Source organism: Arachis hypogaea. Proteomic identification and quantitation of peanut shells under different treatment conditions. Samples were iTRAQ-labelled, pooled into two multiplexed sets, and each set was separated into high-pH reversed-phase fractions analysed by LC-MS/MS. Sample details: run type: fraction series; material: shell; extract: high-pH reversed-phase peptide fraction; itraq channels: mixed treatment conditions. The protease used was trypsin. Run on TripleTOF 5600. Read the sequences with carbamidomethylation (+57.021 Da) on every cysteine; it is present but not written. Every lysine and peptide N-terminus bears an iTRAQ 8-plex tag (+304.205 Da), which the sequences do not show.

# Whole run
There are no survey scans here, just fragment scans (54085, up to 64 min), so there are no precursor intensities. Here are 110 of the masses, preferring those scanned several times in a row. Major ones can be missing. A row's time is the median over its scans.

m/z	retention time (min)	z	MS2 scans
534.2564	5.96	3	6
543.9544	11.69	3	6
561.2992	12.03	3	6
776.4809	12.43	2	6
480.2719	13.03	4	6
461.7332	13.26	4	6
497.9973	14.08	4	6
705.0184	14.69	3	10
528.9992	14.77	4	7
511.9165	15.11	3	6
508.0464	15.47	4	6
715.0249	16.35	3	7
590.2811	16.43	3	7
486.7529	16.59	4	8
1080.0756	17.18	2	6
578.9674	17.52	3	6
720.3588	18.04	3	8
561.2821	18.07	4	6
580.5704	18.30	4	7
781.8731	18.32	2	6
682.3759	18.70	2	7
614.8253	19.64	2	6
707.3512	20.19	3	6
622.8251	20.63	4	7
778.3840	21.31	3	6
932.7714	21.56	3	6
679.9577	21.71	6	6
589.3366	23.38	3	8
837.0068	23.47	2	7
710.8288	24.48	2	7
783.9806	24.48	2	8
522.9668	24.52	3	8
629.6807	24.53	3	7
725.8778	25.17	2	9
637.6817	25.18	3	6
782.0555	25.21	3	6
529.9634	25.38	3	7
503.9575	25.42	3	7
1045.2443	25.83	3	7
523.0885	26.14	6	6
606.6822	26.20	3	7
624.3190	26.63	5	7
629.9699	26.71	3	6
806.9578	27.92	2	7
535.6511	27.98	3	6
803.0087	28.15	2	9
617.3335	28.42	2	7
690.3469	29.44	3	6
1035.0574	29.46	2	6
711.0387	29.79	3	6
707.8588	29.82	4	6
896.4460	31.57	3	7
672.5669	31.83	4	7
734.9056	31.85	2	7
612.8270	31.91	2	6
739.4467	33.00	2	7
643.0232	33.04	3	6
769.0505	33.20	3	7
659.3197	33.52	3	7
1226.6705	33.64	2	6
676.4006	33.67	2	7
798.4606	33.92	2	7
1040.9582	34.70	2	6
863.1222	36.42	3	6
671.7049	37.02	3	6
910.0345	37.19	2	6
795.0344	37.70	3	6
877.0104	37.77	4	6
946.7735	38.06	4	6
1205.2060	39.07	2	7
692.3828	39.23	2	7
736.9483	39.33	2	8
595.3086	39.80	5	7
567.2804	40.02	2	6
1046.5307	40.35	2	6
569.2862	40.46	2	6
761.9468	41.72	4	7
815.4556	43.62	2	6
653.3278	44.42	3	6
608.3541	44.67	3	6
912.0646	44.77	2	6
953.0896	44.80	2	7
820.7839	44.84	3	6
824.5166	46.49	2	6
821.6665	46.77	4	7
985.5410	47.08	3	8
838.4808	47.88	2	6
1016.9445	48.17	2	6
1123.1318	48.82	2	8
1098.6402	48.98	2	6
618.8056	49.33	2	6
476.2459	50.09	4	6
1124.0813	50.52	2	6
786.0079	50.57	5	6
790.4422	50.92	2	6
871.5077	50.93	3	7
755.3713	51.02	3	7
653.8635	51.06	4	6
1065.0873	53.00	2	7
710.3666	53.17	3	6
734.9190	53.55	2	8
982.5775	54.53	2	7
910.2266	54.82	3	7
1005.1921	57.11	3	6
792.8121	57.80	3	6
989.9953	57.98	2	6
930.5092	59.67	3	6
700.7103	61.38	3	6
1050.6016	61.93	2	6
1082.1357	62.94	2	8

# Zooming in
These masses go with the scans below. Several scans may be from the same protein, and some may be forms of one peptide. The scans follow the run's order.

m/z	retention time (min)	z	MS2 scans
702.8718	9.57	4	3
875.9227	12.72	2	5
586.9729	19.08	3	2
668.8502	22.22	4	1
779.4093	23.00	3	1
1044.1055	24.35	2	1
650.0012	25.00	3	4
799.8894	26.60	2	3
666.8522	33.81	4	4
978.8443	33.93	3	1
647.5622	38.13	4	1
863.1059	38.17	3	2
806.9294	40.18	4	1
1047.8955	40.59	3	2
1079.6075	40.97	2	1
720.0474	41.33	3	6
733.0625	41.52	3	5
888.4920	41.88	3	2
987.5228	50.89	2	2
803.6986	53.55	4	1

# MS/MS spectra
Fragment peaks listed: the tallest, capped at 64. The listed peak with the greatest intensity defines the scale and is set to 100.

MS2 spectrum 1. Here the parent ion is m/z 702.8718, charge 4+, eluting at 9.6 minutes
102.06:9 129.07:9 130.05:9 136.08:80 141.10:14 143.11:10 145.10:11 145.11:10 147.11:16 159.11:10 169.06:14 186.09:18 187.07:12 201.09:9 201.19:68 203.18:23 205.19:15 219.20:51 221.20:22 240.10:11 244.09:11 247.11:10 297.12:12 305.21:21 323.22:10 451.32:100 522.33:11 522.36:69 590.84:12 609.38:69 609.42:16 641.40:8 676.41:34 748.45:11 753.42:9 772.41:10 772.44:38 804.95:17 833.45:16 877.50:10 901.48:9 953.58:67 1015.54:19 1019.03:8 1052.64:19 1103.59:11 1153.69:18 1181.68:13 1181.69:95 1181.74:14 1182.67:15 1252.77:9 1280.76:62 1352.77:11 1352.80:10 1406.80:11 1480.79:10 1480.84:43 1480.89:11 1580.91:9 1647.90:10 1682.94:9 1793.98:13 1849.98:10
Ranked matches:
1) TKDVEVAEQGQGGEYSAK 0.99
Ion assignments:
102.06:9[?] 129.07:9[?] 130.05:9[?] 136.08:80[imm(Y)] 141.10:14[?] 143.11:10[?] 145.10:11[?] 145.11:10[?] 147.11:16[?] 159.11:10[?] 169.06:14[?] 186.09:18[?] 187.07:12[?] 201.09:9[?] 201.19:68[?] 203.18:23[?] 205.19:15[?] 219.20:51[?] 221.20:22[?] 240.10:11[?] 244.09:11[?] 247.11:10[?] 297.12:12[?] 305.21:21[?] 323.22:10[?] 451.32:100[y1] 522.33:11[?] 522.36:69[y2] 590.84:12[?] 609.38:69[y3] 609.42:16[?] 641.40:8[?] 676.41:34[b7^2+] 748.45:11[?] 753.42:9[?] 772.41:10[?] 772.44:38[y4] 804.95:17[b9^2+] 833.45:16[b10^2+] 877.50:10[?] 901.48:9[y5] 953.58:67[b3] 1015.54:19[y7] 1019.03:8[b14^2+] 1052.64:19[b4] 1103.59:11[?] 1153.69:18[a5] 1181.68:13[?] 1181.69:95[b5] 1181.74:14[?] 1182.67:15[?] 1252.77:9[?] 1280.76:62[b6] 1352.77:11[?] 1352.80:10[?] 1406.80:11[?] 1480.79:10[?] 1480.84:43[b8] 1480.89:11[?] 1580.91:9[?] 1647.90:10[b10-18] 1682.94:9[?] 1793.98:13[b11] 1849.98:10[?]

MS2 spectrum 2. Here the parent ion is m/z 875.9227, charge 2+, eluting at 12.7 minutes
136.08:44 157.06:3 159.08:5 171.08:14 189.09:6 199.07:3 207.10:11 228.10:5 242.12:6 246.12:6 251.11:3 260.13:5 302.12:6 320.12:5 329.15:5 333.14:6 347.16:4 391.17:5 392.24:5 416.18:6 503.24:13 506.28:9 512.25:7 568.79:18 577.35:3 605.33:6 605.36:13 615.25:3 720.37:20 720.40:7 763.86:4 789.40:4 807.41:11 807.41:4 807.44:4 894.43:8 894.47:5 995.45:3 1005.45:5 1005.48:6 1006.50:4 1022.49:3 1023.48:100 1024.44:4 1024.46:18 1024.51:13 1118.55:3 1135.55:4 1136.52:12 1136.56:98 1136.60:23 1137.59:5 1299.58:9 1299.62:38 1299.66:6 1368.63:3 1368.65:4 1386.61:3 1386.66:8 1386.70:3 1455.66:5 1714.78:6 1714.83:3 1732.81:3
Ranked matches:
1) SNVDSSELYSSAST 0.99
Ion assignments:
136.08:44[?] 157.06:3[?] 159.08:5[?] 171.08:14[?] 189.09:6[?] 199.07:3[?] 207.10:11[?] 228.10:5[?] 242.12:6[?] 246.12:6[?] 251.11:3[?] 260.13:5[?] 302.12:6[?] 320.12:5[?] 329.15:5[?] 333.14:6[?] 347.16:4[y4-18] 391.17:5[?] 392.24:5[b1] 416.18:6[?] 503.24:13[?] 506.28:9[b2] 512.25:7[?] 568.79:18[?] 577.35:3[a3] 605.33:6[?] 605.36:13[b3] 615.25:3[y6] 720.37:20[b4] 720.40:7[?] 763.86:4[?] 789.40:4[b5-18] 807.41:11[?] 807.41:4[b5] 807.44:4[?] 894.43:8[b6] 894.47:5[?] 995.45:3[?] 1005.45:5[?] 1005.48:6[b7-18] 1006.50:4[?] 1022.49:3[?] 1023.48:100[b7] 1024.44:4[?] 1024.46:18[?] 1024.51:13[?] 1118.55:3[b8-18] 1135.55:4[?] 1136.52:12[?] 1136.56:98[b8] 1136.60:23[?] 1137.59:5[?] 1299.58:9[?] 1299.62:38[b9] 1299.66:6[?] 1368.63:3[?] 1368.65:4[b10-18] 1386.61:3[?] 1386.66:8[b10] 1386.70:3[?] 1455.66:5[b11-18] 1714.78:6[?] 1714.83:3[?] 1732.81:3[?]

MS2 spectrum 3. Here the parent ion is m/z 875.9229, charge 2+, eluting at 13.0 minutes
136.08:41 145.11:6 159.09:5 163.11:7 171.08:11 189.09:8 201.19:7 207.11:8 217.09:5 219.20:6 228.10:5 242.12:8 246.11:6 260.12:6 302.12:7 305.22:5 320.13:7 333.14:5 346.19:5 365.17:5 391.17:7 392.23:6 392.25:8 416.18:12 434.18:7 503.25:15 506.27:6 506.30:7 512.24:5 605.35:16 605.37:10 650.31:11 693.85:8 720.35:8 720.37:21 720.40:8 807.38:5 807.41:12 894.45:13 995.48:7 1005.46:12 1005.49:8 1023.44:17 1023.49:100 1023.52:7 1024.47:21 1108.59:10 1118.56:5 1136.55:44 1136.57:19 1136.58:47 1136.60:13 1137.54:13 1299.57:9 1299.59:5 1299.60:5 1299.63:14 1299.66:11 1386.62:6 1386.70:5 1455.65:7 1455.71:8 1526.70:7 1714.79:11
The same precursor as scan 2 and at about the same time. Recurring here: scan 2's b2, b3, b5, b6, b7, b8 and b9.
Ranked matches:
1) SNVDSSELYSSAST 0.99
Ion assignments:
136.08:41[?] 145.11:6[?] 159.09:5[?] 163.11:7[?] 171.08:11[?] 189.09:8[y2-18] 201.19:7[?] 207.11:8[?] 217.09:5[?] 219.20:6[?] 228.10:5[int(SSA-18)] 242.12:8[?] 246.11:6[int(SSA)] 260.12:6[y3-18] 302.12:7[?] 305.22:5[?] 320.13:7[?] 333.14:5[int(SSAS)] 346.19:5[?] 365.17:5[y4] 391.17:7[?] 392.23:6[?] 392.25:8[?] 416.18:12[?] 434.18:7[y5-18] 503.25:15[?] 506.27:6[?] 506.30:7[b2] 512.24:5[?] 605.35:16[b3] 605.37:10[?] 650.31:11[?] 693.85:8[?] 720.35:8[?] 720.37:21[?] 720.40:8[b4] 807.38:5[?] 807.41:12[b5] 894.45:13[b6] 995.48:7[?] 1005.46:12[?] 1005.49:8[b7-18] 1023.44:17[?] 1023.49:100[b7] 1023.52:7[?] 1024.47:21[?] 1108.59:10[?] 1118.56:5[b8-18] 1136.55:44[?] 1136.57:19[b8] 1136.58:47[?] 1136.60:13[?] 1137.54:13[?] 1299.57:9[?] 1299.59:5[?] 1299.60:5[?] 1299.63:14[b9] 1299.66:11[?] 1386.62:6[?] 1386.70:5[?] 1455.65:7[?] 1455.71:8[b11-18] 1526.70:7[b12-18] 1714.79:11[?]

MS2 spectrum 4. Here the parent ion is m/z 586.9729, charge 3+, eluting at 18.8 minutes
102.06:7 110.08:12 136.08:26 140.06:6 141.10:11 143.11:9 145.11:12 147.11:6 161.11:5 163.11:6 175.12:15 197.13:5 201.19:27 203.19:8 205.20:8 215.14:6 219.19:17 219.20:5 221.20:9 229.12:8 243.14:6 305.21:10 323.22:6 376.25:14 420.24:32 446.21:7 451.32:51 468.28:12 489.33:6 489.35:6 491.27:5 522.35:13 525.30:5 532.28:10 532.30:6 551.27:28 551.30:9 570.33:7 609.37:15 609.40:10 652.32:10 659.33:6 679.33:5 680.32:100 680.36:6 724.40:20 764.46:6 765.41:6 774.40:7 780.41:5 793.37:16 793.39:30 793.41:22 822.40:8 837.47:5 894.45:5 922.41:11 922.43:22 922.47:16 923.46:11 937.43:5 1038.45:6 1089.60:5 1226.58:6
Ranked matches:
1) DMEIELDSAK 0.99
Ion assignments:
102.06:7[?] 110.08:12[?] 136.08:26[?] 140.06:6[?] 141.10:11[?] 143.11:9[?] 145.11:12[?] 147.11:6[?] 161.11:5[?] 163.11:6[?] 175.12:15[?] 197.13:5[?] 201.19:27[?] 203.19:8[?] 205.20:8[?] 215.14:6[?] 219.19:17[?] 219.20:5[?] 221.20:9[?] 229.12:8[?] 243.14:6[?] 305.21:10[whole tag] 323.22:6[?] 376.25:14[?] 420.24:32[b1] 446.21:7[?] 451.32:51[y1] 468.28:12[?] 489.33:6[?] 489.35:6[?] 491.27:5[?] 522.35:13[y2] 525.30:5[?] 532.28:10[?] 532.30:6[?] 551.27:28[b2] 551.30:9[?] 570.33:7[?] 609.37:15[?] 609.40:10[y3] 652.32:10[a3] 659.33:6[?] 679.33:5[?] 680.32:100[b3] 680.36:6[?] 724.40:20[y4] 764.46:6[?] 765.41:6[a4] 774.40:7[?] 780.41:5[?] 793.37:16[?] 793.39:30[?] 793.41:22[b4] 822.40:8[?] 837.47:5[?] 894.45:5[a5] 922.41:11[?] 922.43:22[b5] 922.47:16[?] 923.46:11[?] 937.43:5[?] 1038.45:6[?] 1089.60:5[?] 1226.58:6[?]

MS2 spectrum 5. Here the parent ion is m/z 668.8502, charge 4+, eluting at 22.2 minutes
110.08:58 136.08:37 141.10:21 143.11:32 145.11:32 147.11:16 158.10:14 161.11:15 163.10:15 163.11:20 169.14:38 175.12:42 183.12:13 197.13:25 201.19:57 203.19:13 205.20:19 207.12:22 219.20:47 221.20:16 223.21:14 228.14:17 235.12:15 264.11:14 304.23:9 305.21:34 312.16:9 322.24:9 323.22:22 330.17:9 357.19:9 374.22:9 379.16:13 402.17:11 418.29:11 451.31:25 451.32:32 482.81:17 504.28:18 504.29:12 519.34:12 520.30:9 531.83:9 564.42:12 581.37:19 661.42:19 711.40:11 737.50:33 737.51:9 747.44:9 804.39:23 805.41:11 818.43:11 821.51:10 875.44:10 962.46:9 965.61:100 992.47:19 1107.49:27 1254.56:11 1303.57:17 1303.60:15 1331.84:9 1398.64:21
Ranked matches:
1) KIDPVLGSFDSTHYVTER 0.99
Ion assignments:
110.08:58[?] 136.08:37[?] 141.10:21[?] 143.11:32[?] 145.11:32[?] 147.11:16[?] 158.10:14[?] 161.11:15[?] 163.10:15[?] 163.11:20[?] 169.14:38[?] 175.12:42[?] 183.12:13[?] 197.13:25[?] 201.19:57[?] 203.19:13[?] 205.20:19[?] 207.12:22[?] 219.20:47[?] 221.20:16[?] 223.21:14[?] 228.14:17[?] 235.12:15[?] 264.11:14[?] 304.23:9[?] 305.21:34[whole tag] 312.16:9[?] 322.24:9[?] 323.22:22[?] 330.17:9[?] 357.19:9[?] 374.22:9[?] 379.16:13[?] 402.17:11[?] 418.29:11[?] 451.31:25[?] 451.32:32[?] 482.81:17[?] 504.28:18[y4] 504.29:12[?] 519.34:12[?] 520.30:9[?] 531.83:9[?] 564.42:12[?] 581.37:19[b5^2+] 661.42:19[?] 711.40:11[?] 737.50:33[?] 737.51:9[b1] 747.44:9[?] 804.39:23[y6] 805.41:11[?] 818.43:11[?] 821.51:10[?] 875.44:10[?] 962.46:9[?] 965.61:100[b3] 992.47:19[y8] 1107.49:27[y9] 1254.56:11[y10] 1303.57:17[?] 1303.60:15[?] 1331.84:9[b7] 1398.64:21[y12]

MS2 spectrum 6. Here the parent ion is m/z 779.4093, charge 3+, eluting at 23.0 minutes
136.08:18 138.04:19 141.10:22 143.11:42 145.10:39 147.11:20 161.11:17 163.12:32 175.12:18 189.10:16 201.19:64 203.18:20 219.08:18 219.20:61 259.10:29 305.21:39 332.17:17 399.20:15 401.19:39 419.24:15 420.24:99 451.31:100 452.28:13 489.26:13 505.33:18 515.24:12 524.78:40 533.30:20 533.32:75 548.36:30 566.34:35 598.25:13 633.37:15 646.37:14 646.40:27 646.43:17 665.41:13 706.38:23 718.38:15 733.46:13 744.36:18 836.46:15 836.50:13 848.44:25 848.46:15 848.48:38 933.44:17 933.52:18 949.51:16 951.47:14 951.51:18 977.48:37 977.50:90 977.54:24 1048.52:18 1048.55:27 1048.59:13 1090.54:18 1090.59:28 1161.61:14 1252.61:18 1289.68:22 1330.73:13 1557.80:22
Ranked matches:
1) DILSDELAQPNGNVDK 0.98
Ion assignments:
136.08:18[?] 138.04:19[?] 141.10:22[?] 143.11:42[?] 145.10:39[?] 147.11:20[?] 161.11:17[?] 163.12:32[?] 175.12:18[?] 189.10:16[?] 201.19:64[?] 203.18:20[?] 219.08:18[?] 219.20:61[?] 259.10:29[?] 305.21:39[whole tag] 332.17:17[?] 399.20:15[?] 401.19:39[?] 419.24:15[?] 420.24:99[b1] 451.31:100[y1] 452.28:13[?] 489.26:13[?] 505.33:18[a2] 515.24:12[?] 524.78:40[?] 533.30:20[?] 533.32:75[b2] 548.36:30[?] 566.34:35[y2] 598.25:13[?] 633.37:15[?] 646.37:14[?] 646.40:27[b3] 646.43:17[?] 665.41:13[y3] 706.38:23[?] 718.38:15[?] 733.46:13[?] 744.36:18[?] 836.46:15[y5] 836.50:13[?] 848.44:25[?] 848.46:15[b5] 848.48:38[?] 933.44:17[?] 933.52:18[?] 949.51:16[a6] 951.47:14[?] 951.51:18[?] 977.48:37[?] 977.50:90[b6] 977.54:24[?] 1048.52:18[?] 1048.55:27[?] 1048.59:13[?] 1090.54:18[?] 1090.59:28[b7] 1161.61:14[b8] 1252.61:18[?] 1289.68:22[b9] 1330.73:13[?] 1557.80:22[b12]

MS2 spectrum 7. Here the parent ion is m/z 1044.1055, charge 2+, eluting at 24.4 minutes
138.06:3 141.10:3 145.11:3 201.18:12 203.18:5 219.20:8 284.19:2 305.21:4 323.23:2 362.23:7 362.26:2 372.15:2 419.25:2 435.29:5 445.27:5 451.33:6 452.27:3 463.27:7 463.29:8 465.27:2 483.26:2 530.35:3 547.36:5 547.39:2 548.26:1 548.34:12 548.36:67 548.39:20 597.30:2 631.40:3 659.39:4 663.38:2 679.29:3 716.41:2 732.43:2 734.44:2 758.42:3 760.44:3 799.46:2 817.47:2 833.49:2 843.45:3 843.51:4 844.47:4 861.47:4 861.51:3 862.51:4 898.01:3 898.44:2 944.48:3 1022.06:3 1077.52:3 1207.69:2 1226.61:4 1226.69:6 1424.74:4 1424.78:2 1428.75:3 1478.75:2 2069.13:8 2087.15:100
Ranked matches:
1) GTPVTTPTFFADPK 0.99
Ion assignments:
138.06:3[?] 141.10:3[?] 145.11:3[?] 201.18:12[?] 203.18:5[?] 219.20:8[?] 284.19:2[?] 305.21:4[?] 323.23:2[?] 362.23:7[b1] 362.26:2[?] 372.15:2[?] 419.25:2[?] 435.29:5[a2] 445.27:5[b2-18] 451.33:6[y1] 452.27:3[?] 463.27:7[?] 463.29:8[?] 465.27:2[?] 483.26:2[?] 530.35:3[y2-18] 547.36:5[?] 547.39:2[?] 548.26:1[?] 548.34:12[?] 548.36:67[y2] 548.39:20[?] 597.30:2[?] 631.40:3[a4] 659.39:4[b4] 663.38:2[?] 679.29:3[?] 716.41:2[y4-18] 732.43:2[?] 734.44:2[y4] 758.42:3[?] 760.44:3[b5] 799.46:2[?] 817.47:2[?] 833.49:2[?] 843.45:3[?] 843.51:4[?] 844.47:4[?] 861.47:4[?] 861.51:3[b6] 862.51:4[?] 898.01:3[?] 898.44:2[?] 944.48:3[?] 1022.06:3[?] 1077.52:3[?] 1207.69:2[?] 1226.61:4[?] 1226.69:6[y8] 1424.74:4[?] 1424.78:2[b11] 1428.75:3[y10] 1478.75:2[?] 2069.13:8[?] 2087.15:100[precursor]

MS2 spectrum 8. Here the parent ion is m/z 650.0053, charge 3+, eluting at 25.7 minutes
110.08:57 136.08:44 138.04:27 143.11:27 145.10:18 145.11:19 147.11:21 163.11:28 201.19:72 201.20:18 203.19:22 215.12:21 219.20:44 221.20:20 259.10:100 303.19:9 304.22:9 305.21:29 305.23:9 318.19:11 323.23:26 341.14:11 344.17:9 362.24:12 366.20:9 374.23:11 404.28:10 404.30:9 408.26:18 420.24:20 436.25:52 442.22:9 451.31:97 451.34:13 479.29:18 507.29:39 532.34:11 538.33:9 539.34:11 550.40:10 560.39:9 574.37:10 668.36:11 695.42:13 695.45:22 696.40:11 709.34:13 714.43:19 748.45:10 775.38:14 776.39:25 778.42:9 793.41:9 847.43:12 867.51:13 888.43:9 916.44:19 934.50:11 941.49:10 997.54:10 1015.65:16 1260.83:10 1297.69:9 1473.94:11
Ranked matches:
1) MAPGDASFTAPFK 0.99
Ion assignments:
110.08:57[?] 136.08:44[?] 138.04:27[?] 143.11:27[?] 145.10:18[?] 145.11:19[?] 147.11:21[?] 163.11:28[?] 201.19:72[?] 201.20:18[?] 203.19:22[?] 215.12:21[?] 219.20:44[?] 221.20:20[?] 259.10:100[?] 303.19:9[?] 304.22:9[?] 305.21:29[whole tag] 305.23:9[?] 318.19:11[?] 323.23:26[?] 341.14:11[?] 344.17:9[?] 362.24:12[?] 366.20:9[?] 374.23:11[?] 404.28:10[?] 404.30:9[?] 408.26:18[a1] 420.24:20[?] 436.25:52[b1] 442.22:9[?] 451.31:97[?] 451.34:13[?] 479.29:18[a2] 507.29:39[b2] 532.34:11[?] 538.33:9[?] 539.34:11[?] 550.40:10[?] 560.39:9[?] 574.37:10[?] 668.36:11[?] 695.42:13[?] 695.45:22[y3] 696.40:11[?] 709.34:13[?] 714.43:19[?] 748.45:10[?] 775.38:14[?] 776.39:25[b5] 778.42:9[?] 793.41:9[?] 847.43:12[b6] 867.51:13[y5] 888.43:9[?] 916.44:19[b7-18] 934.50:11[?] 941.49:10[?] 997.54:10[?] 1015.65:16[?] 1260.83:10[?] 1297.69:9[?] 1473.94:11[?]

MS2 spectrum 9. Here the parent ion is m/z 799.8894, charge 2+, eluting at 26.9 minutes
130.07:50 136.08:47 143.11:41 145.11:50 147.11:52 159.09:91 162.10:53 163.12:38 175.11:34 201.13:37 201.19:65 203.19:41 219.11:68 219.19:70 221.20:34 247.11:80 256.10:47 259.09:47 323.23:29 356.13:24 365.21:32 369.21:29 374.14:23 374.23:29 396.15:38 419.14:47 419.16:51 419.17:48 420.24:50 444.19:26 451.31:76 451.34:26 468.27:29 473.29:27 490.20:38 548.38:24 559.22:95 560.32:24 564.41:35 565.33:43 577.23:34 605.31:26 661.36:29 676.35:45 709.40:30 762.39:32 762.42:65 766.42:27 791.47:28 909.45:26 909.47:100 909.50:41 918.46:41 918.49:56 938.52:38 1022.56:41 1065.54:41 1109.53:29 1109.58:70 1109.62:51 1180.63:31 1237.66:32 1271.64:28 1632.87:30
Ranked matches: none found

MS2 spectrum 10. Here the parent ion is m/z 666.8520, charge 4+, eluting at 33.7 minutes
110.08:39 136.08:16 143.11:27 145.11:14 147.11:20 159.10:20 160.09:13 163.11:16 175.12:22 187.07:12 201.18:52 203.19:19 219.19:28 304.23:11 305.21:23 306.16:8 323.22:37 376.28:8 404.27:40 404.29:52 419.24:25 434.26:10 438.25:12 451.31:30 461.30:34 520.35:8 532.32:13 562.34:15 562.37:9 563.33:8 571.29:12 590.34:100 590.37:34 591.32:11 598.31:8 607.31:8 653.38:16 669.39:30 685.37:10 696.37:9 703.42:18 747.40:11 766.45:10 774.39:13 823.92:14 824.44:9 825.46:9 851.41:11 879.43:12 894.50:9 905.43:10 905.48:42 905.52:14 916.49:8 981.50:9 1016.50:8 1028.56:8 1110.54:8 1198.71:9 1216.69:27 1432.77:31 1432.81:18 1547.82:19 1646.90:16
Ranked matches: unknown

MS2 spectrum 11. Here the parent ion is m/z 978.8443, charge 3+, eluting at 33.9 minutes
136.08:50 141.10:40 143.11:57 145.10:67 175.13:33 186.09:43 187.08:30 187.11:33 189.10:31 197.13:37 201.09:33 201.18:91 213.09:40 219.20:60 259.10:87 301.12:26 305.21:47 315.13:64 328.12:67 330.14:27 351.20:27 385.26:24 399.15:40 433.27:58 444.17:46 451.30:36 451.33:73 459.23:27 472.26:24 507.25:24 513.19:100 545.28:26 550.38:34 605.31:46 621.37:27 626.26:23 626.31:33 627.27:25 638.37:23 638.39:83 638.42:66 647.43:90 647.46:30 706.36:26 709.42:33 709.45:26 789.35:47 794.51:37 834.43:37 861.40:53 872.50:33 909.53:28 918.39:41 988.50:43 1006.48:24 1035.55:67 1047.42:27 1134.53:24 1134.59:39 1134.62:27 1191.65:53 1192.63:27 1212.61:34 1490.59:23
Ranked matches:
1) QGDTQTAQMYTDVGVYYAPGPVLR 0.90
Ion assignments:
136.08:50[imm(Y)] 141.10:40[?] 143.11:57[?] 145.10:67[?] 175.13:33[?] 186.09:43[?] 187.08:30[?] 187.11:33[?] 189.10:31[?] 197.13:37[?] 201.09:33[?] 201.18:91[?] 213.09:40[?] 219.20:60[?] 259.10:87[?] 301.12:26[?] 305.21:47[whole tag] 315.13:64[?] 328.12:67[?] 330.14:27[?] 351.20:27[int(PGPV)] 385.26:24[?] 399.15:40[?] 433.27:58[b1] 444.17:46[?] 451.30:36[?] 451.33:73[?] 459.23:27[?] 472.26:24[?] 507.25:24[?] 513.19:100[?] 545.28:26[?] 550.38:34[?] 605.31:46[b3] 621.37:27[y6-17] 626.26:23[?] 626.31:33[?] 627.27:25[?] 638.37:23[?] 638.39:83[y6] 638.42:66[?] 647.43:90[?] 647.46:30[?] 706.36:26[b4] 709.42:33[?] 709.45:26[y7] 789.35:47[?] 794.51:37[?] 834.43:37[b5] 861.40:53[?] 872.50:33[y8] 909.53:28[?] 918.39:41[?] 988.50:43[b7-18] 1006.48:24[?] 1035.55:67[y9] 1047.42:27[?] 1134.53:24[?] 1134.59:39[?] 1134.62:27[y10] 1191.65:53[y11] 1192.63:27[?] 1212.61:34[?] 1490.59:23[?]

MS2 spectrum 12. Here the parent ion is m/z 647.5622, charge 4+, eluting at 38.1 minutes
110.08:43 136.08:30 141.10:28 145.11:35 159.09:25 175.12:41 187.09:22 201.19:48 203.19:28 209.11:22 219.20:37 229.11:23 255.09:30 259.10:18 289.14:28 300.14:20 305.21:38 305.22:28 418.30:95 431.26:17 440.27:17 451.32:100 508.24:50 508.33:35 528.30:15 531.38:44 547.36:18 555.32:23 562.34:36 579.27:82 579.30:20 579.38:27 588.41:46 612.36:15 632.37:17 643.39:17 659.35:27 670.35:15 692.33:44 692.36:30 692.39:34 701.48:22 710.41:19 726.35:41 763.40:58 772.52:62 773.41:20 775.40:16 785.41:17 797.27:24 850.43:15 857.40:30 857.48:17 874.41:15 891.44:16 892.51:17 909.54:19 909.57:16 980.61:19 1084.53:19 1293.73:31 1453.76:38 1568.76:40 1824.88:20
Ranked matches:
1) LLGIAHAENDDDQQAIAAMMR 0.99
Ion assignments:
110.08:43[?] 136.08:30[?] 141.10:28[?] 145.11:35[?] 159.09:25[?] 175.12:41[y1] 187.09:22[?] 201.19:48[?] 203.19:28[?] 209.11:22[?] 219.20:37[?] 229.11:23[?] 255.09:30[?] 259.10:18[?] 289.14:28[y2-17] 300.14:20[?] 305.21:38[?] 305.22:28[?] 418.30:95[b1] 431.26:17[?] 440.27:17[?] 451.32:100[?] 508.24:50[y4] 508.33:35[?] 528.30:15[?] 531.38:44[b2] 547.36:18[?] 555.32:23[?] 562.34:36[?] 579.27:82[y5] 579.30:20[?] 579.38:27[?] 588.41:46[b3] 612.36:15[b9^2+] 632.37:17[?] 643.39:17[?] 659.35:27[?] 670.35:15[?] 692.33:44[?] 692.36:30[y6] 692.39:34[?] 701.48:22[b4] 710.41:19[?] 726.35:41[?] 763.40:58[y7] 772.52:62[b5] 773.41:20[?] 775.40:16[?] 785.41:17[?] 797.27:24[?] 850.43:15[?] 857.40:30[?] 857.48:17[?] 874.41:15[y8-17] 891.44:16[y8] 892.51:17[?] 909.54:19[?] 909.57:16[b6] 980.61:19[b7] 1084.53:19[?] 1293.73:31[?] 1453.76:38[b11] 1568.76:40[b12] 1824.88:20[b14]

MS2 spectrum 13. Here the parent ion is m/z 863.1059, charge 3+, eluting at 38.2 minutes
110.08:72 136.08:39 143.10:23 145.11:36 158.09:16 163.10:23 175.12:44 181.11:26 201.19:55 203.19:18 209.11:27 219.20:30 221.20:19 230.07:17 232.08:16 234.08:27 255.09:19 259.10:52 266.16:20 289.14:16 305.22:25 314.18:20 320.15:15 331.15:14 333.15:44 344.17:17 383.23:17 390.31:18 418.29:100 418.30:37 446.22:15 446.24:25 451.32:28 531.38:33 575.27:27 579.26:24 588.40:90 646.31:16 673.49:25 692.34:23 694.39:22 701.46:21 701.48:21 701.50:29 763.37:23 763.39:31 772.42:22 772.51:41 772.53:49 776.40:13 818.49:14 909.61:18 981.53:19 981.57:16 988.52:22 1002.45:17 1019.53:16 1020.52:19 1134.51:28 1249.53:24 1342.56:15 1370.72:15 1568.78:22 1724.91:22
The same neutral mass as scan 12, at another charge and at about the same time. The peaks in common include that scan's b2, b3, b4, b5, b12, y1, y5 and y7.
Ranked matches:
1) LLGIAHAENDDDQQAIAAMMR 0.99
Ion assignments:
110.08:72[?] 136.08:39[?] 143.10:23[?] 145.11:36[?] 158.09:16[y1-17] 163.10:23[?] 175.12:44[y1] 181.11:26[?] 201.19:55[?] 203.19:18[?] 209.11:27[?] 219.20:30[?] 221.20:19[?] 230.07:17[?] 232.08:16[?] 234.08:27[?] 255.09:19[?] 259.10:52[?] 266.16:20[?] 289.14:16[?] 305.22:25[?] 314.18:20[?] 320.15:15[?] 331.15:14[?] 333.15:44[?] 344.17:17[?] 383.23:17[?] 390.31:18[?] 418.29:100[b1] 418.30:37[?] 446.22:15[y8^2+] 446.24:25[?] 451.32:28[?] 531.38:33[b2] 575.27:27[?] 579.26:24[y5] 588.40:90[b3] 646.31:16[?] 673.49:25[a4] 692.34:23[?] 694.39:22[?] 701.46:21[?] 701.48:21[b4] 701.50:29[?] 763.37:23[?] 763.39:31[y7] 772.42:22[?] 772.51:41[?] 772.53:49[b5] 776.40:13[?] 818.49:14[?] 909.61:18[?] 981.53:19[?] 981.57:16[?] 988.52:22[?] 1002.45:17[?] 1019.53:16[y9] 1020.52:19[?] 1134.51:28[?] 1249.53:24[?] 1342.56:15[?] 1370.72:15[?] 1568.78:22[b12] 1724.91:22[?]

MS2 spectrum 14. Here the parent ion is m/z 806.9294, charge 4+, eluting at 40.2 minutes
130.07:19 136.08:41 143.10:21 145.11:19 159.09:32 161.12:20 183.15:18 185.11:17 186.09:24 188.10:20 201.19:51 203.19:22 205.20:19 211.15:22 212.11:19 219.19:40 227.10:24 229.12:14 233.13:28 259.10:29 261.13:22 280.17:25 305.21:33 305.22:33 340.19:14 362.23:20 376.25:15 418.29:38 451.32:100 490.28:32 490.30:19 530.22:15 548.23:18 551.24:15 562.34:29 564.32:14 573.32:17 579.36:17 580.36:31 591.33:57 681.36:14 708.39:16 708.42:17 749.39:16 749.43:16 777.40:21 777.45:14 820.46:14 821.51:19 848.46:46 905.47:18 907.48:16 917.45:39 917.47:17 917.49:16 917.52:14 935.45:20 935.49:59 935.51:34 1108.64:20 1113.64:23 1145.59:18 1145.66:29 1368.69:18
Ranked matches:
1) GQTWASPILGQGQLDPYATDLEQK 0.90
Ion assignments:
130.07:19[?] 136.08:41[imm(Y)] 143.10:21[?] 145.11:19[?] 159.09:32[imm(W)] 161.12:20[?] 183.15:18[?] 185.11:17[?] 186.09:24[?] 188.10:20[?] 201.19:51[?] 203.19:22[?] 205.20:19[?] 211.15:22[?] 212.11:19[?] 219.19:40[?] 227.10:24[?] 229.12:14[?] 233.13:28[?] 259.10:29[?] 261.13:22[?] 280.17:25[?] 305.21:33[?] 305.22:33[?] 340.19:14[?] 362.23:20[b1] 376.25:15[?] 418.29:38[?] 451.32:100[y1] 490.28:32[?] 490.30:19[b2] 530.22:15[?] 548.23:18[?] 551.24:15[?] 562.34:29[y2-17] 564.32:14[?] 573.32:17[b3-18] 579.36:17[?] 580.36:31[?] 591.33:57[b3] 681.36:14[?] 708.39:16[?] 708.42:17[y3] 749.39:16[?] 749.43:16[?] 777.40:21[?] 777.45:14[?] 820.46:14[a5] 821.51:19[y4] 848.46:46[b5] 905.47:18[?] 907.48:16[?] 917.45:39[?] 917.47:17[b6-18] 917.49:16[?] 917.52:14[?] 935.45:20[?] 935.49:59[b6] 935.51:34[?] 1108.64:20[?] 1113.64:23[?] 1145.59:18[y18^2+] 1145.66:29[?] 1368.69:18[?]

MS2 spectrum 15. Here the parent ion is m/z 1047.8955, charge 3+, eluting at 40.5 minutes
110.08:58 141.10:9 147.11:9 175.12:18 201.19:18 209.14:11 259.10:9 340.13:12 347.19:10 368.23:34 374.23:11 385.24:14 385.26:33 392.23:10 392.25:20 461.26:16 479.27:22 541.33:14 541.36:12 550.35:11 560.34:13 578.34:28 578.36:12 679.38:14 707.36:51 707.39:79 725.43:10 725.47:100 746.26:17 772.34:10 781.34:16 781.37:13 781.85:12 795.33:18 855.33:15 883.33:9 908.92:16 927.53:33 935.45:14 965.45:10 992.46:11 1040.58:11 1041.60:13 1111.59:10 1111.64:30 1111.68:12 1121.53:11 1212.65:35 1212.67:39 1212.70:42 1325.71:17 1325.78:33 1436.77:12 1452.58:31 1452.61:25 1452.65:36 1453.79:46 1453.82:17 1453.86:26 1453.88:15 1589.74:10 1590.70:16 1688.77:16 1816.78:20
Ranked matches:
1) SSVEPMGEESDHVQITALSDALGVPIR 0.90
Ion assignments:
110.08:58[?] 141.10:9[?] 147.11:9[?] 175.12:18[?] 201.19:18[?] 209.14:11[?] 259.10:9[?] 340.13:12[int(SDH)] 347.19:10[?] 368.23:34[y3-17] 374.23:11[?] 385.24:14[?] 385.26:33[?] 392.23:10[?] 392.25:20[b1] 461.26:16[b2-18] 479.27:22[b2] 541.33:14[?] 541.36:12[?] 550.35:11[a3] 560.34:13[b3-18] 578.34:28[b3] 578.36:12[?] 679.38:14[?] 707.36:51[?] 707.39:79[b4] 725.43:10[?] 725.47:100[y7] 746.26:17[?] 772.34:10[?] 781.34:16[?] 781.37:13[?] 781.85:12[?] 795.33:18[?] 855.33:15[?] 883.33:9[?] 908.92:16[b14^2+] 927.53:33[y9] 935.45:14[?] 965.45:10[b15^2+] 992.46:11[?] 1040.58:11[?] 1041.60:13[?] 1111.59:10[?] 1111.64:30[y11] 1111.68:12[?] 1121.53:11[b8] 1212.65:35[?] 1212.67:39[?] 1212.70:42[y12] 1325.71:17[?] 1325.78:33[y13] 1436.77:12[?] 1452.58:31[?] 1452.61:25[?] 1452.65:36[b11] 1453.79:46[?] 1453.82:17[y14] 1453.86:26[?] 1453.88:15[?] 1589.74:10[?] 1590.70:16[?] 1688.77:16[b13] 1816.78:20[?]

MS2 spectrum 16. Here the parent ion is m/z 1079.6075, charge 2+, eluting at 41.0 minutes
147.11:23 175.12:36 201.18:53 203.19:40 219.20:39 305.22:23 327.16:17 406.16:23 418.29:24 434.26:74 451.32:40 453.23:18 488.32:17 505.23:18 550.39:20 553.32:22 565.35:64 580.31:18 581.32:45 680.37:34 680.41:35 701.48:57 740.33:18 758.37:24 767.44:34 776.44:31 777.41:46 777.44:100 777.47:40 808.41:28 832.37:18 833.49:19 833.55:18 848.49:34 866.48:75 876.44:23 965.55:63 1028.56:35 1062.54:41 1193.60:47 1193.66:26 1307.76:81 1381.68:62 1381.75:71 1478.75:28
Ranked matches:
1) EFVSVVMGIDPDNK 0.99
Ion assignments:
147.11:23[?] 175.12:36[?] 201.18:53[?] 203.19:40[?] 219.20:39[?] 305.22:23[?] 327.16:17[?] 406.16:23[?] 418.29:24[?] 434.26:74[b1] 451.32:40[y1] 453.23:18[?] 488.32:17[?] 505.23:18[?] 550.39:20[?] 553.32:22[a2] 565.35:64[y2] 580.31:18[?] 581.32:45[b2] 680.37:34[?] 680.41:35[?] 701.48:57[?] 740.33:18[?] 758.37:24[?] 767.44:34[b4] 776.44:31[?] 777.41:46[?] 777.44:100[y4] 777.47:40[?] 808.41:28[?] 832.37:18[?] 833.49:19[?] 833.55:18[?] 848.49:34[b5-18] 866.48:75[b5] 876.44:23[?] 965.55:63[b6] 1028.56:35[?] 1062.54:41[y7] 1193.60:47[y8] 1193.66:26[?] 1307.76:81[?] 1381.68:62[?] 1381.75:71[b10] 1478.75:28[b11]

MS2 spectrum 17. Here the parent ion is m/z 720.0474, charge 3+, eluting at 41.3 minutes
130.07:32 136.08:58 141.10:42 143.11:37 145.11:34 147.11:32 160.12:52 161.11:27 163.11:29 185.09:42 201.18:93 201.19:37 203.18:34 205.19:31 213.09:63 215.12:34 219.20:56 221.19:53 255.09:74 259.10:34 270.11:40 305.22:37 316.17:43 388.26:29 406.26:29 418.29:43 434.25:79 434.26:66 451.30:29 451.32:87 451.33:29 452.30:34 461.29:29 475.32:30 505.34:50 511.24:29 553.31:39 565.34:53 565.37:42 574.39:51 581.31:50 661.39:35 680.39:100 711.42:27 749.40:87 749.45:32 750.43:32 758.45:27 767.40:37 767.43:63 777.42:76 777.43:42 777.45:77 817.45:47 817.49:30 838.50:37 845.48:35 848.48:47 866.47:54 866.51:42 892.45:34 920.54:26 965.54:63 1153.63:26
Same neutral mass as scan 16, at another charge and at about the same time. Recurring here: scan 16's b1, b2, b4, y1 and y4.
Ranked matches:
1) EFVSVVMGIDPDNK 0.99
Ion assignments:
130.07:32[?] 136.08:58[?] 141.10:42[?] 143.11:37[?] 145.11:34[?] 147.11:32[?] 160.12:52[?] 161.11:27[?] 163.11:29[?] 185.09:42[?] 201.18:93[?] 201.19:37[?] 203.18:34[?] 205.19:31[?] 213.09:63[?] 215.12:34[?] 219.20:56[?] 221.19:53[?] 255.09:74[?] 259.10:34[?] 270.11:40[?] 305.22:37[?] 316.17:43[?] 388.26:29[?] 406.26:29[a1] 418.29:43[?] 434.25:79[b1] 434.26:66[?] 451.30:29[?] 451.32:87[y1] 451.33:29[?] 452.30:34[?] 461.29:29[?] 475.32:30[?] 505.34:50[?] 511.24:29[?] 553.31:39[?] 565.34:53[?] 565.37:42[y2] 574.39:51[?] 581.31:50[b2] 661.39:35[?] 680.39:100[b3] 711.42:27[?] 749.40:87[?] 749.45:32[?] 750.43:32[?] 758.45:27[?] 767.40:37[?] 767.43:63[b4] 777.42:76[?] 777.43:42[?] 777.45:77[y4] 817.45:47[?] 817.49:30[?] 838.50:37[a5] 845.48:35[?] 848.48:47[b5-18] 866.47:54[?] 866.51:42[b5] 892.45:34[?] 920.54:26[?] 965.54:63[?] 1153.63:26[b8]

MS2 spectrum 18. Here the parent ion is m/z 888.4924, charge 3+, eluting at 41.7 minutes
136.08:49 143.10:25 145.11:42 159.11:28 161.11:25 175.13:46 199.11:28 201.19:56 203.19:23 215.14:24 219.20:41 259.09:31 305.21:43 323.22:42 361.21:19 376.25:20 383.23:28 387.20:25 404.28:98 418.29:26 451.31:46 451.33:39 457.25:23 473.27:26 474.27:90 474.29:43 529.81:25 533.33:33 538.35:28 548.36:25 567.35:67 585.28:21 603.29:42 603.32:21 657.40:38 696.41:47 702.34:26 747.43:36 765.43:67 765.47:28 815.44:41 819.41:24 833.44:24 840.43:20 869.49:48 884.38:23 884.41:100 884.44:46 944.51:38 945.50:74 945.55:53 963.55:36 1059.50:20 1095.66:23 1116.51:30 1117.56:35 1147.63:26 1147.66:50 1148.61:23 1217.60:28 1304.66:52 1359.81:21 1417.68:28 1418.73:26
Ranked matches:
1) VYPTPTIAVLSTGDELVEPTTR 0.90
Ion assignments:
136.08:49[?] 143.10:25[?] 145.11:42[?] 159.11:28[?] 161.11:25[?] 175.13:46[?] 199.11:28[?] 201.19:56[?] 203.19:23[?] 215.14:24[?] 219.20:41[?] 259.09:31[?] 305.21:43[whole tag] 323.22:42[?] 361.21:19[?] 376.25:20[?] 383.23:28[int(PTIA)] 387.20:25[?] 404.28:98[b1] 418.29:26[?] 451.31:46[?] 451.33:39[?] 457.25:23[?] 473.27:26[?] 474.27:90[y4] 474.29:43[?] 529.81:25[?] 533.33:33[?] 538.35:28[?] 548.36:25[?] 567.35:67[b2] 585.28:21[?] 603.29:42[?] 603.32:21[y5] 657.40:38[?] 696.41:47[?] 702.34:26[?] 747.43:36[b4-18] 765.43:67[b4] 765.47:28[?] 815.44:41[?] 819.41:24[?] 833.44:24[?] 840.43:20[?] 869.49:48[?] 884.38:23[?] 884.41:100[?] 884.44:46[?] 944.51:38[y8] 945.50:74[?] 945.55:53[?] 963.55:36[b6] 1059.50:20[?] 1095.66:23[?] 1116.51:30[?] 1117.56:35[?] 1147.63:26[?] 1147.66:50[b8] 1148.61:23[?] 1217.60:28[y11] 1304.66:52[?] 1359.81:21[b10] 1417.68:28[?] 1418.73:26[?]

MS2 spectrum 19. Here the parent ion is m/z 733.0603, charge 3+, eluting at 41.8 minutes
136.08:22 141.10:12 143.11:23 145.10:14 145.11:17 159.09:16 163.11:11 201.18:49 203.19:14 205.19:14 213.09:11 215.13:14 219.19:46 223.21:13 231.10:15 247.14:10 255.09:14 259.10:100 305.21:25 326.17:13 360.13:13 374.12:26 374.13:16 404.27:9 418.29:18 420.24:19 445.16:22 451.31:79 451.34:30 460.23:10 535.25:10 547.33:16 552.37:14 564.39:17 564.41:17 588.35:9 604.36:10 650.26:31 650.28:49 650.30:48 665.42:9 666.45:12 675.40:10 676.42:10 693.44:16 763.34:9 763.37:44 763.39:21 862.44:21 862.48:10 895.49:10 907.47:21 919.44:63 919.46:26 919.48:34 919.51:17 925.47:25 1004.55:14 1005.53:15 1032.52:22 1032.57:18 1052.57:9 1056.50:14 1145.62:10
Ranked matches:
1) LEGAYSMVFVTEDK 0.60
Ion assignments:
136.08:22[imm(Y)] 141.10:12[?] 143.11:23[?] 145.10:14[?] 145.11:17[?] 159.09:16[?] 163.11:11[?] 201.18:49[?] 203.19:14[?] 205.19:14[?] 213.09:11[?] 215.13:14[?] 219.19:46[?] 223.21:13[?] 231.10:15[?] 247.14:10[?] 255.09:14[?] 259.10:100[?] 305.21:25[?] 326.17:13[?] 360.13:13[?] 374.12:26[?] 374.13:16[?] 404.27:9[?] 418.29:18[b1] 420.24:19[?] 445.16:22[?] 451.31:79[y1] 451.34:30[?] 460.23:10[?] 535.25:10[?] 547.33:16[b2] 552.37:14[?] 564.39:17[?] 564.41:17[?] 588.35:9[?] 604.36:10[b3] 650.26:31[?] 650.28:49[?] 650.30:48[?] 665.42:9[?] 666.45:12[?] 675.40:10[b4] 676.42:10[?] 693.44:16[?] 763.34:9[?] 763.37:44[?] 763.39:21[?] 862.44:21[?] 862.48:10[?] 895.49:10[y5] 907.47:21[b6-18] 919.44:63[?] 919.46:26[?] 919.48:34[?] 919.51:17[?] 925.47:25[b6] 1004.55:14[?] 1005.53:15[?] 1032.52:22[?] 1032.57:18[?] 1052.57:9[?] 1056.50:14[?] 1145.62:10[?]

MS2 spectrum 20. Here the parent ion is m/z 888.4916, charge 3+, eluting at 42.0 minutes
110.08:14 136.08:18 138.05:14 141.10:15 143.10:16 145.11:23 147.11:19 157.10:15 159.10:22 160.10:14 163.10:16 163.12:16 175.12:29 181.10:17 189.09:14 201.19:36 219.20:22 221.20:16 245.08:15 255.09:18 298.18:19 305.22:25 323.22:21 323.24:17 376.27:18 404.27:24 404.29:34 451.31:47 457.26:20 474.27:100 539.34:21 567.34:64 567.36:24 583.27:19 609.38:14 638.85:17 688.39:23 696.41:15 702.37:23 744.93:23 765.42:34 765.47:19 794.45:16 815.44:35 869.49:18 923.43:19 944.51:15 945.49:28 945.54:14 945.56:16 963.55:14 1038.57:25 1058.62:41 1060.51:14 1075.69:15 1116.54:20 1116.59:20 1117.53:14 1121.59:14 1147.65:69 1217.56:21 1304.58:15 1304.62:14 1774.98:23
Same precursor as scan 18 and at about the same time. Shared peaks include that scan's b2, b4, b6, b8, y4 and y8.
Ranked matches:
1) VYPTPTIAVLSTGDELVEPTTR 0.90
Ion assignments:
110.08:14[?] 136.08:18[?] 138.05:14[?] 141.10:15[?] 143.10:16[?] 145.11:23[?] 147.11:19[?] 157.10:15[?] 159.10:22[?] 160.10:14[?] 163.10:16[?] 163.12:16[?] 175.12:29[y1] 181.10:17[?] 189.09:14[?] 201.19:36[?] 219.20:22[?] 221.20:16[?] 245.08:15[?] 255.09:18[?] 298.18:19[?] 305.22:25[?] 323.22:21[?] 323.24:17[?] 376.27:18[?] 404.27:24[?] 404.29:34[?] 451.31:47[?] 457.26:20[?] 474.27:100[y4] 539.34:21[a2] 567.34:64[b2] 567.36:24[?] 583.27:19[?] 609.38:14[?] 638.85:17[?] 688.39:23[?] 696.41:15[?] 702.37:23[y6] 744.93:23[?] 765.42:34[b4] 765.47:19[?] 794.45:16[?] 815.44:35[?] 869.49:18[?] 923.43:19[?] 944.51:15[y8] 945.49:28[?] 945.54:14[b6-18] 945.56:16[?] 963.55:14[b6] 1038.57:25[?] 1058.62:41[b7-18] 1060.51:14[?] 1075.69:15[?] 1116.54:20[y10] 1116.59:20[?] 1117.53:14[?] 1121.59:14[y21-18^2+] 1147.65:69[b8] 1217.56:21[?] 1304.58:15[?] 1304.62:14[y12] 1774.98:23[?]

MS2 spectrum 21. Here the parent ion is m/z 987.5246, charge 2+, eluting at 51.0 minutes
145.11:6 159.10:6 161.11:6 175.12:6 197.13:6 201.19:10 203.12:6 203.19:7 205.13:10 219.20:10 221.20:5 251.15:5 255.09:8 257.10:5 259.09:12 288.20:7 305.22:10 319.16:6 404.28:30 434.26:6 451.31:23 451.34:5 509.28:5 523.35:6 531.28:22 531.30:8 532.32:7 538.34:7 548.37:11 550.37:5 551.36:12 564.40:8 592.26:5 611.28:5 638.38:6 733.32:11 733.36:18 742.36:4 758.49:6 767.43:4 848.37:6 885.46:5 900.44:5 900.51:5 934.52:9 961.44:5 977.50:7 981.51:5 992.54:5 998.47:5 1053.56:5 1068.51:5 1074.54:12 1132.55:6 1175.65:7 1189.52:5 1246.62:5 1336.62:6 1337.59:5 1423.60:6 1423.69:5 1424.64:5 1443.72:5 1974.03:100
Ranked matches:
1) VFSFDLLDSDGGEIR 0.99
Ion assignments:
145.11:6[?] 159.10:6[?] 161.11:6[?] 175.12:6[?] 197.13:6[?] 201.19:10[?] 203.12:6[?] 203.19:7[?] 205.13:10[?] 219.20:10[?] 221.20:5[?] 251.15:5[?] 255.09:8[?] 257.10:5[?] 259.09:12[?] 288.20:7[y2] 305.22:10[?] 319.16:6[?] 404.28:30[b1] 434.26:6[?] 451.31:23[?] 451.34:5[?] 509.28:5[?] 523.35:6[a2] 531.28:22[?] 531.30:8[?] 532.32:7[?] 538.34:7[?] 548.37:11[?] 550.37:5[?] 551.36:12[?] 564.40:8[?] 592.26:5[?] 611.28:5[?] 638.38:6[b3] 733.32:11[?] 733.36:18[y7] 742.36:4[?] 758.49:6[?] 767.43:4[b4-18] 848.37:6[y8] 885.46:5[?] 900.44:5[?] 900.51:5[?] 934.52:9[?] 961.44:5[y9] 977.50:7[?] 981.51:5[?] 992.54:5[?] 998.47:5[?] 1053.56:5[?] 1068.51:5[?] 1074.54:12[y10] 1132.55:6[?] 1175.65:7[?] 1189.52:5[?] 1246.62:5[?] 1336.62:6[y12] 1337.59:5[?] 1423.60:6[?] 1423.69:5[y13] 1424.64:5[?] 1443.72:5[b10] 1974.03:100[?]

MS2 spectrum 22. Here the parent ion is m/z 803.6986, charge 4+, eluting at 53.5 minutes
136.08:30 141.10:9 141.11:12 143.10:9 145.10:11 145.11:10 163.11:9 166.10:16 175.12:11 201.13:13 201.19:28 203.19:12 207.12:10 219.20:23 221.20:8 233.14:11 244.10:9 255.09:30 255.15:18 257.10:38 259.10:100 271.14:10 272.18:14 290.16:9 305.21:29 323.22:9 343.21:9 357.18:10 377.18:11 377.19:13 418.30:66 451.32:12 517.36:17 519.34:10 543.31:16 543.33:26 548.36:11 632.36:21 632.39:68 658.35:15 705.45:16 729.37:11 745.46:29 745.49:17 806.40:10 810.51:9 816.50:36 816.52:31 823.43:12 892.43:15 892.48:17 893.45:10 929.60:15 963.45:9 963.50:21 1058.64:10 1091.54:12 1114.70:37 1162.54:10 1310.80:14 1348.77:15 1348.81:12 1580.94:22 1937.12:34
Ranked matches:
1) LTYKPVVGNLQDIAQAYADSLAPR 0.99
Ion assignments:
136.08:30[?] 141.10:9[?] 141.11:12[?] 143.10:9[?] 145.10:11[?] 145.11:10[?] 163.11:9[?] 166.10:16[?] 175.12:11[?] 201.13:13[?] 201.19:28[?] 203.19:12[?] 207.12:10[?] 219.20:23[?] 221.20:8[?] 233.14:11[?] 244.10:9[?] 255.09:30[?] 255.15:18[y2-17] 257.10:38[?] 259.10:100[?] 271.14:10[int(VGN)] 272.18:14[y2] 290.16:9[?] 305.21:29[?] 323.22:9[?] 343.21:9[y3] 357.18:10[?] 377.18:11[?] 377.19:13[?] 418.30:66[b1] 451.32:12[?] 517.36:17[?] 519.34:10[b2] 543.31:16[?] 543.33:26[y5] 548.36:11[?] 632.36:21[?] 632.39:68[?] 658.35:15[y6] 705.45:16[b7^2+] 729.37:11[y7] 745.46:29[?] 745.49:17[?] 806.40:10[?] 810.51:9[?] 816.50:36[?] 816.52:31[?] 823.43:12[?] 892.43:15[y8] 892.48:17[?] 893.45:10[y17-17^2+] 929.60:15[?] 963.45:9[?] 963.50:21[y9] 1058.64:10[?] 1091.54:12[y10] 1114.70:37[b4] 1162.54:10[?] 1310.80:14[b6] 1348.77:15[?] 1348.81:12[?] 1580.94:22[b9] 1937.12:34[b12]

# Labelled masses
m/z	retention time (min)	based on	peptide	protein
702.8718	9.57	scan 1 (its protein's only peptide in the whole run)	TKDVEVAEQGQGGEYSAK	Aquaporin (A0A445BVX6) (rests on one peptide)
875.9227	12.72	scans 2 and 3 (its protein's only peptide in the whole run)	SNVDSSELYSSAST	RRM domain-containing protein (A0A444X8Y8) (rests on one peptide)
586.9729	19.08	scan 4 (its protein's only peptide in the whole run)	DMEIELDSAK	CHD3-type chromatin-remodeling factor PICKLE (A0A444X676) (rests on one peptide)
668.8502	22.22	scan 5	KIDPVLGSFDSTHYVTER	Prolyl endopeptidase (A0A445BDY1)
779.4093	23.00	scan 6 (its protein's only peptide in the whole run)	DILSDELAQPNGNVDK	SUMO-activating enzyme subunit (A0A444XYY5) (rests on one peptide)
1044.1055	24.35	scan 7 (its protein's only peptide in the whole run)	GTPVTTPTFFADPK	DUF5110 domain-containing protein (A0A444WVB5) (rests on one peptide)
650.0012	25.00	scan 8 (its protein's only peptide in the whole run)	MAPGDASFTAPFK	Methyltransferase domain-containing protein (A0A444YZD2) (rests on one peptide)
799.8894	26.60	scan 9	not assigned	-
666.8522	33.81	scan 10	not assigned	-
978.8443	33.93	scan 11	QGDTQTAQMYTDVGVYYAPGPVLR	Delta(24)-sterol reductase (A0A445A7Z2)
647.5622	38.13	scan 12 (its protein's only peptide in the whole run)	LLGIAHAENDDDQQAIAAMMR	Uncharacterized protein (A0A444XBF3) (rests on one peptide)
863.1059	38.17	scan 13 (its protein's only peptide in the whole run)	LLGIAHAENDDDQQAIAAMMR	Uncharacterized protein (A0A444XBF3) (rests on one peptide)
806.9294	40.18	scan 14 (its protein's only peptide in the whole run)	GQTWASPILGQGQLDPYATDLEQK	CS domain-containing protein (A0A445AMU9) (rests on one peptide)
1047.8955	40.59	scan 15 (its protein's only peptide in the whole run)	SSVEPMGEESDHVQITALSDALGVPIR	Ubiquitin thioesterase (A0A445BB38) (rests on one peptide)
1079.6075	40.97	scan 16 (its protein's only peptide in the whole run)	EFVSVVMGIDPDNK	Asparagine synthetase [glutamine-hydrolyzing] (A0A445AMV9) (rests on one peptide)
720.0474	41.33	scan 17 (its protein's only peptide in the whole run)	EFVSVVMGIDPDNK	Asparagine synthetase [glutamine-hydrolyzing] (A0A445AMV9) (rests on one peptide)
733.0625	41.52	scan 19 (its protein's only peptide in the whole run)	LEGAYSMVFVTEDK (uncertain)	amidophosphoribosyltransferase (A0A445E319), if the peptide is right (rests on one peptide)
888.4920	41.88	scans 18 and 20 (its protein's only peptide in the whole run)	VYPTPTIAVLSTGDELVEPTTR	Molybdopterin biosynthesis protein CNX1 (A0A445C4E8) (rests on one peptide)
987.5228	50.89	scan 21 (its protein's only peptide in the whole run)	VFSFDLLDSDGGEIR	Replication protein A subunit (A0A444WVB3) (rests on one peptide)
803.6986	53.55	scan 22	LTYKPVVGNLQDIAQAYADSLAPR	Delta(24)-sterol reductase (A0A445A7Z2)

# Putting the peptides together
- Scans 11 and 22: 2 peptides of Delta(24)-sterol reductase (Ahy_B03g067855, A0A445A7Z2). These scans cover residues 237-260 and 448-471 of its 567 residues.